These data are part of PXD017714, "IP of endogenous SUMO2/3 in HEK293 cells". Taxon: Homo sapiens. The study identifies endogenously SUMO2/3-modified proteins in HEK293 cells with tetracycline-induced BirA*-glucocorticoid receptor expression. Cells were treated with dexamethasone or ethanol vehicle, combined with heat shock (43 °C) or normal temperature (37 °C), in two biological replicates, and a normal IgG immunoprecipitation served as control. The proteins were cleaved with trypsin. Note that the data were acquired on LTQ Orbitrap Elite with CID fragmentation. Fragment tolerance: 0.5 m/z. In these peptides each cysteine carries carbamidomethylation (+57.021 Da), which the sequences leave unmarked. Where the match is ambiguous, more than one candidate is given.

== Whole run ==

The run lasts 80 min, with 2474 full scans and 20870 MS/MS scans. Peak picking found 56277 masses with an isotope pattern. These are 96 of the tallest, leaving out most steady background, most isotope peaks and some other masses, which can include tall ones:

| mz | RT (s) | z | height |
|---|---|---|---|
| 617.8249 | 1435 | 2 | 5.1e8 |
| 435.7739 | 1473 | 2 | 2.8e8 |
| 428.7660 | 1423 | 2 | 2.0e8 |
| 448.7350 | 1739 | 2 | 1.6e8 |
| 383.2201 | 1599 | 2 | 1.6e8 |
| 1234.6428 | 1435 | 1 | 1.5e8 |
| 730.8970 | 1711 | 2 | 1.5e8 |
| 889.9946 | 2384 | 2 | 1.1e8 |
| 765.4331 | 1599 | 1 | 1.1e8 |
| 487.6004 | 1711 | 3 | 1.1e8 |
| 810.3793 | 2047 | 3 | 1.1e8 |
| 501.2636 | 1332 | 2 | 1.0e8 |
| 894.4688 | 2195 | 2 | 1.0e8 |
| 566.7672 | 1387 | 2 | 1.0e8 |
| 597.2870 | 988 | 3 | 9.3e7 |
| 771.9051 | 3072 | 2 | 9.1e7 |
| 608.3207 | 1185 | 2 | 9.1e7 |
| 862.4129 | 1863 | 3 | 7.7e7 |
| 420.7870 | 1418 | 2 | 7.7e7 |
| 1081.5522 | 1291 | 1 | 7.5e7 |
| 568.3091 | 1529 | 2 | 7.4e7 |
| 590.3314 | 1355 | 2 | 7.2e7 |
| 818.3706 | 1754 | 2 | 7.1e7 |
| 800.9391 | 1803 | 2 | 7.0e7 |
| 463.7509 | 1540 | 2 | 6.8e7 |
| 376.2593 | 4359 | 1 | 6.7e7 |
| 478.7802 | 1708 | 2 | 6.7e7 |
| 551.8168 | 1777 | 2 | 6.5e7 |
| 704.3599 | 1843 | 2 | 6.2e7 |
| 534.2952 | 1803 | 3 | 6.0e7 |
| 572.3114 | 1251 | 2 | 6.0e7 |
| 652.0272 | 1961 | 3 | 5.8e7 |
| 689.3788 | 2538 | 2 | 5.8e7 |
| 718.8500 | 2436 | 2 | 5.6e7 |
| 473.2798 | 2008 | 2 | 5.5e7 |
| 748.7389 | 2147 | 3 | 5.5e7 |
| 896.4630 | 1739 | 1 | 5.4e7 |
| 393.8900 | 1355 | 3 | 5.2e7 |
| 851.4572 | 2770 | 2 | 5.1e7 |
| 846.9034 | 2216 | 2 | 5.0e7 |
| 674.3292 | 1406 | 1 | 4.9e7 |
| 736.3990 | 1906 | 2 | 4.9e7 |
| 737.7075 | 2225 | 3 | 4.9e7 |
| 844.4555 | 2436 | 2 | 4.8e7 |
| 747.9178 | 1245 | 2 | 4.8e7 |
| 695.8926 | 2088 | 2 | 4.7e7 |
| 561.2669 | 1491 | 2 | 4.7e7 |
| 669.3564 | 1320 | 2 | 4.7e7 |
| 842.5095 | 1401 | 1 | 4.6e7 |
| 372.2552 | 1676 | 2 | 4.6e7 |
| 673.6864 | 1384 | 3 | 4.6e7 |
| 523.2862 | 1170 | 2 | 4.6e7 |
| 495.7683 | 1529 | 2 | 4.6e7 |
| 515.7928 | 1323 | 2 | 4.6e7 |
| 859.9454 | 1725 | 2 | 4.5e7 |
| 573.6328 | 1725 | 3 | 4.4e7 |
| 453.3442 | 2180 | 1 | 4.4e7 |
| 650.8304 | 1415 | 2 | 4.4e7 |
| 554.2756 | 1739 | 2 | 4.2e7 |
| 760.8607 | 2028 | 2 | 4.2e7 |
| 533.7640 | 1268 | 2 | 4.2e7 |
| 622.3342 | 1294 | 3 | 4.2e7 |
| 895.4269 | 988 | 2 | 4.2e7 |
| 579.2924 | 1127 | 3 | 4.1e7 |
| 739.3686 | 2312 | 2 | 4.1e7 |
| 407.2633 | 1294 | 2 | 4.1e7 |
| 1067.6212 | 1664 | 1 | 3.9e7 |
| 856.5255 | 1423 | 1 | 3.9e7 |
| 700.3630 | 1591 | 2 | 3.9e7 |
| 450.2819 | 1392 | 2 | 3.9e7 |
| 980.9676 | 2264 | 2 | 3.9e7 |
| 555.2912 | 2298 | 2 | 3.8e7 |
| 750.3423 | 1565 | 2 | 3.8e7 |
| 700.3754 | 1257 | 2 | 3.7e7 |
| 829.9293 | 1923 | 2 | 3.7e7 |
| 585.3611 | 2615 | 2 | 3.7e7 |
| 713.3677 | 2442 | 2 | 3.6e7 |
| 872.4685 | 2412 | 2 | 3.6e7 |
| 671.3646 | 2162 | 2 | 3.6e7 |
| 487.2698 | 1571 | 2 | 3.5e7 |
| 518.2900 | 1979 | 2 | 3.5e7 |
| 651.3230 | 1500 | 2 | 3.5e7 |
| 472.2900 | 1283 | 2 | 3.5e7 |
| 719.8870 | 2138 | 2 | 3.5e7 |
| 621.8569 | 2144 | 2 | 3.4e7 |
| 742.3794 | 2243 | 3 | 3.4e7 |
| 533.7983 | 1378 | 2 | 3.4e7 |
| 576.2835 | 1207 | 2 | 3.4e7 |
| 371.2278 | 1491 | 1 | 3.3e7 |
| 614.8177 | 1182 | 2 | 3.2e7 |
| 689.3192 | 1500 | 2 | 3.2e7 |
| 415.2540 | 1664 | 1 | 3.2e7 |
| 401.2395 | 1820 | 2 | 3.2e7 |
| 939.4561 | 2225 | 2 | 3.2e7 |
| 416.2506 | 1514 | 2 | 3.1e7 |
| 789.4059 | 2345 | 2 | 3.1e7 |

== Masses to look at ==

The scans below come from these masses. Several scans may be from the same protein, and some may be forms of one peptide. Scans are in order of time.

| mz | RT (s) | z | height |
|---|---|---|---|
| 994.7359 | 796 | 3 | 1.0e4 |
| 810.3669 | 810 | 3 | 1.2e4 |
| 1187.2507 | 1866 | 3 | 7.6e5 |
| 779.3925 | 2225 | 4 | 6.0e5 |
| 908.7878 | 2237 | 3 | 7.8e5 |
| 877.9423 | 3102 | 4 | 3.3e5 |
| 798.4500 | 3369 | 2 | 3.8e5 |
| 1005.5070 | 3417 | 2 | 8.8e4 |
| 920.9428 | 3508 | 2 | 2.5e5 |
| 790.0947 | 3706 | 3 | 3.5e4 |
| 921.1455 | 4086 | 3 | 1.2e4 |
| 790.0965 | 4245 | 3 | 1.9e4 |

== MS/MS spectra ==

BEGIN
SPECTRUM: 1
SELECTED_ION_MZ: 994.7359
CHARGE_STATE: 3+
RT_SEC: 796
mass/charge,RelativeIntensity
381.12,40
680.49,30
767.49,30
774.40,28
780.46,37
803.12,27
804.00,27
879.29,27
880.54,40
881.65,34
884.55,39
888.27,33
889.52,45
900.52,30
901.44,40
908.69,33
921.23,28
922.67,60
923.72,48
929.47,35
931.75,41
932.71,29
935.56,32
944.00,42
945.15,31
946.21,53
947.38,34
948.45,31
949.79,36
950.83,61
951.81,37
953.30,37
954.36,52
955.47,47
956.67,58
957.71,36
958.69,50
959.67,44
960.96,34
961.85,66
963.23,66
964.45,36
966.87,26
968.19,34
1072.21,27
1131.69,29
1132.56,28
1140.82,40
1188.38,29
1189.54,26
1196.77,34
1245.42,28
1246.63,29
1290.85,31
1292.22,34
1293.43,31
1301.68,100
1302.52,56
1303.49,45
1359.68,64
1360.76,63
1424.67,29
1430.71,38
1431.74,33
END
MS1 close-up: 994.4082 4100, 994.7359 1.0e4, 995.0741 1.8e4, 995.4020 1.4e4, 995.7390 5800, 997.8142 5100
Plausible peptides:
* TDNAGDQHGGGGGGGGGAGAAGGGGGGEN[Deamidated]YDDPHK - possible, 45%
* TDN[Deamidated]AGDQHGGGGGGGGGAGAAGGGGGGENYDDPHK - unlikely, 20%
* TDNAGDQ[Deamidated]HGGGGGGGGGAGAAGGGGGGENYDDPHK - unlikely, 15%
Same sequence; the site is what is uncertain.
From: Heterogeneous nuclear ribonucleoprotein L (HNRNPL, P14866), if the peptide is right
Explained peaks under the best match: y3 at 381.12, y6 at 774.40, y7 at 889.52, y12 at 1246.63, y17++ at 780.46, y21++ at 901.44, y23++ at 958.69, y27++ at 1072.21, y28++ at 1140.82, b10 at 953.30, b26++ at 954.36, b32++ at 1301.68, b21-H2O++ at 803.12, y22-H2O++ or y22-NH3++ at 921.23

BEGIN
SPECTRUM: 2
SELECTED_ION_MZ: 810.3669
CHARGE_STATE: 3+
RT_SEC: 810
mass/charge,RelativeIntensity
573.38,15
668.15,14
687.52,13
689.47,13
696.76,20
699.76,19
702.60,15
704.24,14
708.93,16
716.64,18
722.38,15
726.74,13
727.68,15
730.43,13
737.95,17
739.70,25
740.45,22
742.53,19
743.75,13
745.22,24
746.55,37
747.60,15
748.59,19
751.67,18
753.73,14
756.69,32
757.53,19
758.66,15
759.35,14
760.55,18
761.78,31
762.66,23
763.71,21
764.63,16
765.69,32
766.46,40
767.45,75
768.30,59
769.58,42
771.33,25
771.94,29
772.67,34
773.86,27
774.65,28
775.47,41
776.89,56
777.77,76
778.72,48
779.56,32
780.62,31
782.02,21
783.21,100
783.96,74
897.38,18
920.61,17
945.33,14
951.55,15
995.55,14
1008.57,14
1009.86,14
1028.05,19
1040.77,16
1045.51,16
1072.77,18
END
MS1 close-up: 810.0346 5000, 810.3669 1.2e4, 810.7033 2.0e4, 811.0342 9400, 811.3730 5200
Plausible peptides:
* ERPSGSSLHTHGSTGTAEGGNM[Oxidation]SR - probable, 90%
From: BTB/POZ domain-containing protein KCTD15 (KCTD15, Q96SI1)
Explained peaks: y7 at 766.46, y10 at 995.55, y14++ at 689.47, y22++ at 1072.77, y23+++ at 767.45, b9 at 951.55, b15++ at 746.55

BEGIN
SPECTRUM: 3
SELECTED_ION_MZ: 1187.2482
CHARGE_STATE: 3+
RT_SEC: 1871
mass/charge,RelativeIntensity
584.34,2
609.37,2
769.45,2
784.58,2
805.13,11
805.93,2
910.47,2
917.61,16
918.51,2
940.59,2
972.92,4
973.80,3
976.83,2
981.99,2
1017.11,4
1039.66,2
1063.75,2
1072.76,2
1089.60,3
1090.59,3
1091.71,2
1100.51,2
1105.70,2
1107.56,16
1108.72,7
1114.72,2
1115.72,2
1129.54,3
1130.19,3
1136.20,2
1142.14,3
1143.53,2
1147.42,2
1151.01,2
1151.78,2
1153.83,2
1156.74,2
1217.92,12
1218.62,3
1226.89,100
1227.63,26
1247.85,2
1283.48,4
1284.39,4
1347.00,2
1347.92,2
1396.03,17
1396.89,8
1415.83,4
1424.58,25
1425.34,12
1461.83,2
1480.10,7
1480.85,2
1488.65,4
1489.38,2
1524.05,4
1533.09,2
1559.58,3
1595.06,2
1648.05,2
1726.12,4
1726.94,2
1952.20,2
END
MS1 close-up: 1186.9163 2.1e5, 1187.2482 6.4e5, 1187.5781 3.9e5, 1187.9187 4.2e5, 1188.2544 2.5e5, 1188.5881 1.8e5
Plausible peptides:
* DLAAAAAQGPQLPPPQAQPQPSGTGGGVSGQ[Deamidated]DRYDR - likely, 80%
* DLAAAAAQGPQLPPPQAQ[Deamidated]PQPSGTGGGVSGQDRYDR - unlikely, 5%
Same sequence; the site is what is uncertain.
From: Interferon regulatory factor 2-binding protein 1 (IRF2BP1, Q8IU81)
Explained peaks under the best match: y4 at 609.37, y16++ at 805.13, y18++ at 917.61, y19++ at 981.99, y22++ at 1130.19, y24++ at 1226.89, y27++ at 1396.03, y28++ at 1424.58, y29++ at 1488.65, b12 at 1107.56, b18 at 1726.12, y19-H2O++ at 972.92, y24-H2O++ at 1217.92, y28-H2O++ at 1415.83, b12-H2O at 1089.60, b12 M+1 at 1108.72, b18 M+1 at 1726.94

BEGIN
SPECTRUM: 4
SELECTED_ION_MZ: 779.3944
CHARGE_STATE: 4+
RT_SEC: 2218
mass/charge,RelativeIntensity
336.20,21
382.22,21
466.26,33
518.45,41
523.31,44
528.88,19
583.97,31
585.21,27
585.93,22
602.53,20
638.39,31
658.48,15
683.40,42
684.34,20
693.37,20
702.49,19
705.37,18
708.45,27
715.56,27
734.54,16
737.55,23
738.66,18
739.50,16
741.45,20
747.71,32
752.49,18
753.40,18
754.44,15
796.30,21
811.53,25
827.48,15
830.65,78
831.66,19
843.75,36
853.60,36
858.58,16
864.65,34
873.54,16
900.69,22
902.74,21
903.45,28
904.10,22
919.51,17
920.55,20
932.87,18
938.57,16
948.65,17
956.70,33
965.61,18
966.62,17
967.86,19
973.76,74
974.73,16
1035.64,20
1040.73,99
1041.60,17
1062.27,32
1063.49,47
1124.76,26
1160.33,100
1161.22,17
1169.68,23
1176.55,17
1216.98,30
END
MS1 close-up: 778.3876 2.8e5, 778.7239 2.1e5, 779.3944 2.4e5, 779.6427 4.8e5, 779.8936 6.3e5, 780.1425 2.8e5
Plausible peptides:
* SFREPAPAEALPQQYPEPAPAALCGPPPR - probable, 90%
From: Interferon regulatory factor 2-binding protein 1 (IRF2BP1, Q8IU81)
Explained peaks: y4 at 466.26, y5 at 523.31, y6 at 683.40, y7 at 796.30, y9 at 938.57, y10 at 1035.64, y10++ at 518.45, y12++ at 602.53, y14++ at 715.56, y18++ at 973.76, b10++ at 528.88, b11 at 1169.68, b15++ at 843.75, b17++ at 956.70, b19++ at 1040.73, b21++ at 1124.76, b22++ at 1160.33, b23++ at 1216.98, y9-H2O at 920.55, y6 M+1 at 684.34

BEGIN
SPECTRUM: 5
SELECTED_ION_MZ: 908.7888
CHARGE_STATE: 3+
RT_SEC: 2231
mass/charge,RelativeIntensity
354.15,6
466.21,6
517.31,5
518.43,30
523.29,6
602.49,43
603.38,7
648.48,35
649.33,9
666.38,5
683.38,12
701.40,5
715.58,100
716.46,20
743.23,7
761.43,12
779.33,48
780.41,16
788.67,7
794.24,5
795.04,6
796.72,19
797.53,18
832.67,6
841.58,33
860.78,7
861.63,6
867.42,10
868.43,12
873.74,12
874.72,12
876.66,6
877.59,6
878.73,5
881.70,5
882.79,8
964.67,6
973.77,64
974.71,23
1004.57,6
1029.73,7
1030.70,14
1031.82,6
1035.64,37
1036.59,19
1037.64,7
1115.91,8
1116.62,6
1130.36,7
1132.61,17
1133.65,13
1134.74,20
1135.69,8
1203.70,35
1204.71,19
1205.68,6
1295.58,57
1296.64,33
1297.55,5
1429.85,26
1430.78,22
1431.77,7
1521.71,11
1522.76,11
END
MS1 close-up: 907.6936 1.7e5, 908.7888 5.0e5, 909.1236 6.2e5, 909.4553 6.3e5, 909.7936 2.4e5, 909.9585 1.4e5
Against scan 4, the neutral mass is about 390.20 Da lighter. Recurring here: that scan's y5, y6, y10, y10++, y12++, y14++ and y18++. Moved by the same mass: scan 4's b11 to 779.33 (b8 here).
Plausible peptides:
* EPAPAEALPQQYPEPAPAALCGPPPR - confident, 99%
From: Interferon regulatory factor 2-binding protein 1 (IRF2BP1, Q8IU81)
Explained peaks: y5 at 523.29, y6 at 683.38, y8 at 867.42, y10 at 1035.64, y10++ at 518.43, y12 at 1203.70, y12++ at 602.49, y14 at 1429.85, y14++ at 715.58, y18++ at 973.77, b8 at 779.33, b9 at 876.66, b10 at 1004.57, b11 at 1132.61, b12 at 1295.58, b14 at 1521.71, y18-H2O++ at 964.67, b12++ or b7-H2O at 648.48, b14++ or b8-H2O at 761.43, y7 or y15++ at 796.72, b8 M+1 at 780.41, y10 M+1 at 1036.59, b11 M+1 at 1133.65, y12 M+1 at 1204.71, b12 M+1 at 1296.64, y14 M+1 at 1430.78, b14 M+1 at 1522.76

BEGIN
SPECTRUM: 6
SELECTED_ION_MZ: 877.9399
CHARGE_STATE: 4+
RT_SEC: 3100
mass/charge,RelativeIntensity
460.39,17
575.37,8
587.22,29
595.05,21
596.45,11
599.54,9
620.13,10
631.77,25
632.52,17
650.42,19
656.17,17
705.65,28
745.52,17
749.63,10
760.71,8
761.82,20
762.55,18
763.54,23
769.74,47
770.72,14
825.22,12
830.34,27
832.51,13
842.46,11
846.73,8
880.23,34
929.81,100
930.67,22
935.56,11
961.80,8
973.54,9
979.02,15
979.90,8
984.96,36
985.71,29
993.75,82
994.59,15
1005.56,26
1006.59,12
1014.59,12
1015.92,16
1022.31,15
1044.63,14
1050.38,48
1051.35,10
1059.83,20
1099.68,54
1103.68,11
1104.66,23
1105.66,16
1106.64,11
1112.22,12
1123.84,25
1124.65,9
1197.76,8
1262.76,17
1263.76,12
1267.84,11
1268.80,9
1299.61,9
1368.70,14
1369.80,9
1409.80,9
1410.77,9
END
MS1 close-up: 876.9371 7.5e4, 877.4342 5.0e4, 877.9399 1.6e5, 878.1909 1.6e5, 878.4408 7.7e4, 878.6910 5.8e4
Plausible peptides:
* VLPAQATEYAFAFIQVPQDDDARTDAVDSVVR picked at isotope +1 - unlikely, 35%
* VLPAQATEYAFAFIQVPQ[Deamidated]DDDARTDAVDSVVR - unlikely, 30%
* VLPAQATEYAFAFIQ[Deamidated]VPQDDDARTDAVDSVVR - unlikely, 15%
From: Staphylococcal nuclease domain-containing protein 1 (SND1, Q7KZF4)
Explained peaks under the best match: y4 at 460.39, y5 at 575.37, y7 at 745.52, y11++ at 595.05, y16++ at 880.23, y17++ at 929.81, y17+++ at 620.13, y18++ at 993.75, y19++ at 1050.38, y20++ at 1123.84, y20+++ at 749.63, b9 at 973.54, b10 at 1044.63, b12 at 1262.76, b13 at 1409.80, y8-H2O at 842.46, y30+++ or y10-H2O at 1099.68, b12 M+1 at 1263.76, b13 M+1 at 1410.77

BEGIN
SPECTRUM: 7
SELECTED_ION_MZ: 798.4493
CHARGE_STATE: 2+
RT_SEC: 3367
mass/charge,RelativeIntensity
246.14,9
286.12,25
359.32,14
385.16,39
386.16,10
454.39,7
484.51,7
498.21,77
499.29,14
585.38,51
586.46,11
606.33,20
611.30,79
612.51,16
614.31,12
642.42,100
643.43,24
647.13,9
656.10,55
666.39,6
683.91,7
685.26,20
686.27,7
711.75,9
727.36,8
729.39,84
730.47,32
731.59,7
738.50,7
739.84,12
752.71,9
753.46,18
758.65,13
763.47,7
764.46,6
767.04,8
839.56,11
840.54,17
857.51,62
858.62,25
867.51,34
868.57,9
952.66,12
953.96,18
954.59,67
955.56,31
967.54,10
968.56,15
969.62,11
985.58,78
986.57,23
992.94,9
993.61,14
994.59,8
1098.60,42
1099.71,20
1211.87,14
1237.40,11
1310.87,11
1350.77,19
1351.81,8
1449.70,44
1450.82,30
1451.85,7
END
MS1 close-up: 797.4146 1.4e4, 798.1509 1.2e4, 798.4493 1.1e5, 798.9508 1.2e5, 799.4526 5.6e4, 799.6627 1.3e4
Plausible peptides:
* RVELSGPKAAEPVSR - confident, 98%
From: Septin-9 (SEPTIN9, Q9UHD8)
Explained peaks: y7 at 729.39, y8 at 857.51, y9 at 954.59, y11 at 1098.60, y12++ at 606.33, b3 at 385.16, b4 at 498.21, b5 at 585.38, b6 at 642.42, b8 at 867.51, y8-NH3 at 840.54, y10-H2O at 993.61, a6 at 614.31, a8 or y8-H2O at 839.56, b3 M+1 at 386.16, b4 M+1 at 499.29, b5 M+1 at 586.46, b6 M+1 at 643.43, y7 M+1 at 730.47, y8 M+1 at 858.62, b8 M+1 at 868.57, y9 M+1 at 955.56, y11 M+1 at 1099.71

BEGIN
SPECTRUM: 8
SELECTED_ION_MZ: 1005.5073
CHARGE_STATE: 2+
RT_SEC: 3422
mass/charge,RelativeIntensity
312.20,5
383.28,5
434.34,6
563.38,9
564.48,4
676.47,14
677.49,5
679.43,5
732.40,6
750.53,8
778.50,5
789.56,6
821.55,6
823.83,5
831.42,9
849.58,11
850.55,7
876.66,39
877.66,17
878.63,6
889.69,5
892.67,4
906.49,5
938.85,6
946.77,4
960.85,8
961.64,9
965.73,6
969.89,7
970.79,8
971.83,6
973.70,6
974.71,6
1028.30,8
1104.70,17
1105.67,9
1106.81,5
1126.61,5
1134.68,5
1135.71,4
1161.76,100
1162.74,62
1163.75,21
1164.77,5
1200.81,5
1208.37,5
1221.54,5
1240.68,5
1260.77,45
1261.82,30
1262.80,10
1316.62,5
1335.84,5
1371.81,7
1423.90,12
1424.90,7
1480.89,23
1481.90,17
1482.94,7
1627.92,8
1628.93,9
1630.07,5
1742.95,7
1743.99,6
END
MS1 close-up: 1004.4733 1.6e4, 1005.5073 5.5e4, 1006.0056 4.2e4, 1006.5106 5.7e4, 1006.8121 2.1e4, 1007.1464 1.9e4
Plausible peptides:
* APVDFGYVGIDSILEQMR - confident, 99%
From: Septin-9 (SEPTIN9, Q9UHD8)
Explained peaks: y3 at 434.34, y4 at 563.38, y5 at 676.47, y6 at 789.56, y7 at 876.66, y9 at 1104.70, y10 at 1161.76, y11 at 1260.77, y12 at 1423.90, y13 at 1480.89, y14 at 1627.92, y15 at 1742.95, b4 at 383.28, b7 at 750.53, b8 at 849.58, b9 at 906.49, b11 at 1134.68, y8-H2O at 973.70, b7-H2O at 732.40, b8-H2O at 831.42, a8 at 821.55, y4 M+1 at 564.48, y5 M+1 at 677.49, b8 M+1 at 850.55, y7 M+1 at 877.66, y9 M+1 at 1105.67, b11 M+1 at 1135.71, y10 M+1 at 1162.74, y11 M+1 at 1261.82, y12 M+1 at 1424.90, y13 M+1 at 1481.90, y14 M+1 at 1628.93, y15 M+1 at 1743.99

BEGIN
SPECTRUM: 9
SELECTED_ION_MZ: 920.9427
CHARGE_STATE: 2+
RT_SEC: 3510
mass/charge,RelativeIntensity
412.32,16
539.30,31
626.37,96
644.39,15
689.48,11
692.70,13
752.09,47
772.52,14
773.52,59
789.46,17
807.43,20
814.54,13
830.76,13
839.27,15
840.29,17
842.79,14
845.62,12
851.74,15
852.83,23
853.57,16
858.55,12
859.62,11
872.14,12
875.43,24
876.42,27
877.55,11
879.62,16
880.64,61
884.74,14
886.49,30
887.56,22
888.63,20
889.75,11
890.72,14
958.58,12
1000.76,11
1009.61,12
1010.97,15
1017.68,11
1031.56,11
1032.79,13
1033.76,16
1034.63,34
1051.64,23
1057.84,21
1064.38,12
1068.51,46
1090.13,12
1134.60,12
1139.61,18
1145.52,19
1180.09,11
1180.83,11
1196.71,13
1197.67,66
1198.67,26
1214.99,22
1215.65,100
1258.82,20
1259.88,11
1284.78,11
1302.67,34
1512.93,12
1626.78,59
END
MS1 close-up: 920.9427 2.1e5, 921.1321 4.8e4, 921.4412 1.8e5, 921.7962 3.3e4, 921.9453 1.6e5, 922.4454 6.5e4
Plausible peptides:
* ATENDIYNFFSPLNPV - probable, 90%
From: Heterogeneous nuclear ribonucleoprotein H (HNRNPH1, P31943) (or a close relative)
Explained peaks: y5 at 539.30, y7 at 773.52, y9 at 1034.63, y10 at 1197.67, b6 at 644.39, b7 at 807.43, b9 at 1068.51, b10 at 1215.65, b11 at 1302.67, b14 at 1626.78, b7-H2O at 789.46, y6 or b6-H2O at 626.37, y10 M+1 at 1198.67

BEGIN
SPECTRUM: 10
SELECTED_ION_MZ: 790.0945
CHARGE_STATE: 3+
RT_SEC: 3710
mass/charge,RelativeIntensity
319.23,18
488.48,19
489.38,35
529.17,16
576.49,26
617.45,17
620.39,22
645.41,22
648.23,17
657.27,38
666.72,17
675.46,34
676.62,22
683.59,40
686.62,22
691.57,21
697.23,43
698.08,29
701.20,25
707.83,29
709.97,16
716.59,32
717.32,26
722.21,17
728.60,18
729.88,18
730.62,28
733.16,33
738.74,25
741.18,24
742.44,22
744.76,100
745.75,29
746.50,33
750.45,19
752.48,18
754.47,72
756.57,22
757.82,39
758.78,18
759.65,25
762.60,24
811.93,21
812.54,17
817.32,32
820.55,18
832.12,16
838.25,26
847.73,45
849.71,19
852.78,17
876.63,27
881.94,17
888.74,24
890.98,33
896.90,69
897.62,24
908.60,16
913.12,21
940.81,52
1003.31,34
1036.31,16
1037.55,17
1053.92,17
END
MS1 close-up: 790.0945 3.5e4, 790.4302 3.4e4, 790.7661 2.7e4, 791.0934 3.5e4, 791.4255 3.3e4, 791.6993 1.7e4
Plausible peptides:
* ALLGSM[Oxidation]PGLM[Oxidation]PPGLLAAAVSGLGSR - confident, 99%
From: Interferon regulatory factor 2-binding protein 1 (IRF2BP1, Q8IU81)
Explained peaks: y3 at 319.23, y5 at 489.38, y6 at 576.49, y7 at 675.46, y8 at 746.50, y9 at 817.32, y15++ at 683.59, y19++ at 890.98, y22++ at 1036.31, b7 at 686.62, b15++ at 741.18, b17++ at 811.93, b18++ at 847.73, b19++ at 896.90, b20++ at 940.81

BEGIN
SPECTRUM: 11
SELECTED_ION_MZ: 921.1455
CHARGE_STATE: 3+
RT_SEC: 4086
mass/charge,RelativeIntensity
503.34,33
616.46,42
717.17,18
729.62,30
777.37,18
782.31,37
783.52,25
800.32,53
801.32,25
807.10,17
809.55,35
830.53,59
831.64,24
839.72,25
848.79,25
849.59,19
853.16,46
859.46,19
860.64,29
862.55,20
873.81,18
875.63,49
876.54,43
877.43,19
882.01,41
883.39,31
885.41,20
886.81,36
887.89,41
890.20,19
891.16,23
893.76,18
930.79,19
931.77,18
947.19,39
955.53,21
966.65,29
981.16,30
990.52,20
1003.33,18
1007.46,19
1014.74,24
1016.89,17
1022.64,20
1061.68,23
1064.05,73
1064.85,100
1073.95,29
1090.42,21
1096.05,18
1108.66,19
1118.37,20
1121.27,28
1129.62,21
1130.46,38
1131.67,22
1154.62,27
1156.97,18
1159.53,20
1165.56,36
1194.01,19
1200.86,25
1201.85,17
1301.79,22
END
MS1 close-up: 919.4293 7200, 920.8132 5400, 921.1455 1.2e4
Plausible peptides:
* CPLVGSSVPWAFMQGEIATILAGDIK picked at isotope +1 - probable, 90%
From: Interferon regulatory factor 2-binding protein 1 (IRF2BP1, Q8IU81)
Explained peaks: y5 at 503.34, y6 at 616.46, y7 at 729.62, y8 at 830.53, y10 at 1014.74, y12 at 1200.86, y16++ at 839.72, y18++ at 981.16, b11 at 1154.62, b12 at 1301.79, b13++ at 717.17, b15++ at 809.55, b17++ at 930.79, b21++ at 1129.62, b22++ at 1165.56, b20-H2O++ at 1064.05, b8 or b15-H2O++ at 800.32, y8 M+1 at 831.64, y12 M+1 at 1201.85

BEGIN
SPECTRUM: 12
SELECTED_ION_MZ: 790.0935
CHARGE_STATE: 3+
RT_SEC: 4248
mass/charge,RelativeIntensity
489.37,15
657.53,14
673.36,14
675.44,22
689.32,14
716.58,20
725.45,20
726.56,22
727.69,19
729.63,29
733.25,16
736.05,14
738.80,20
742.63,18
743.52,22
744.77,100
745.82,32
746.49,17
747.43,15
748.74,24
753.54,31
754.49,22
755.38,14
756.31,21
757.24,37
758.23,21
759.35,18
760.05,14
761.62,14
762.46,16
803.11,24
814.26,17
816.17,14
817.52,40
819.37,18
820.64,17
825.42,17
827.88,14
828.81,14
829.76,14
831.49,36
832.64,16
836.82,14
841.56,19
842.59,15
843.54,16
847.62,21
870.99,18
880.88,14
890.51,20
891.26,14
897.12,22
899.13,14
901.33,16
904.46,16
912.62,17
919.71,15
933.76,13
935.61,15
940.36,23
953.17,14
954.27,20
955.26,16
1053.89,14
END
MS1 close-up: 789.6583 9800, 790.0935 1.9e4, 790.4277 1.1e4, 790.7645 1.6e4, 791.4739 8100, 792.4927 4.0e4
The same precursor as scan 10, but 9 min later. Recurring here: scan 10's b18++, b19++, y5, y7, y8, y9 and y19++.
Plausible peptides:
* ALLGSM[Oxidation]PGLM[Oxidation]PPGLLAAAVSGLGSR - probable, 90%
From: Interferon regulatory factor 2-binding protein 1 (IRF2BP1, Q8IU81)
Explained peaks: y5 at 489.37, y7 at 675.44, y8 at 746.49, y9 at 817.52, y16++ at 757.24, y19++ at 890.51, b8 at 743.52, b18++ at 847.62, b19++ at 897.12, b8-H2O at 725.45

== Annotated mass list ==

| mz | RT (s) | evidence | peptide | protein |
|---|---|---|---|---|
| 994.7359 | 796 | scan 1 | TDNAGDQHGGGGGGGGGAGAAGGGGGGEN[Deamidated]YDDPHK (only a guess) | HNRNPL, if the peptide is right |
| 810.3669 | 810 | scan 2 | ERPSGSSLHTHGSTGTAEGGNM[Oxidation]SR | KCTD15 |
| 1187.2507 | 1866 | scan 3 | DLAAAAAQGPQLPPPQAQPQPSGTGGGVSGQ[Deamidated]DRYDR (site uncertain) | IRF2BP1 |
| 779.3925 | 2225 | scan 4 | SFREPAPAEALPQQYPEPAPAALCGPPPR | IRF2BP1 |
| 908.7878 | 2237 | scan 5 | EPAPAEALPQQYPEPAPAALCGPPPR | IRF2BP1 |
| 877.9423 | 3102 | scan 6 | VLPAQATEYAFAFIQVPQDDDARTDAVDSVVR picked at isotope +1 (modification uncertain) | SND1 |
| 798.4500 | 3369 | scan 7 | RVELSGPKAAEPVSR | SEPTIN9 |
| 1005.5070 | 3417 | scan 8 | APVDFGYVGIDSILEQMR | SEPTIN9 |
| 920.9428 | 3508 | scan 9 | ATENDIYNFFSPLNPV | HNRNPH1 (or a close relative) |
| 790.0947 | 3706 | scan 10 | ALLGSM[Oxidation]PGLM[Oxidation]PPGLLAAAVSGLGSR | IRF2BP1 |
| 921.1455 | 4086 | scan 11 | CPLVGSSVPWAFMQGEIATILAGDIK picked at isotope +1 | IRF2BP1 |
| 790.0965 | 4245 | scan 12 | ALLGSM[Oxidation]PGLM[Oxidation]PPGLLAAAVSGLGSR | IRF2BP1 |

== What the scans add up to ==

- Scans 3, 4, 5, 10, 11 and 12: 5 peptides of Interferon regulatory factor 2-binding protein 1 (IRF2BP1, Q8IU81). These scans cover residues 79-114, 153-177, 340-368 and 552-577 of its 584 residues.
- Scans 7 and 8: 2 peptides of Septin-9 (SEPTIN9, Q9UHD8). These scans cover residues 92-106 and 272-289 of its 586 residues.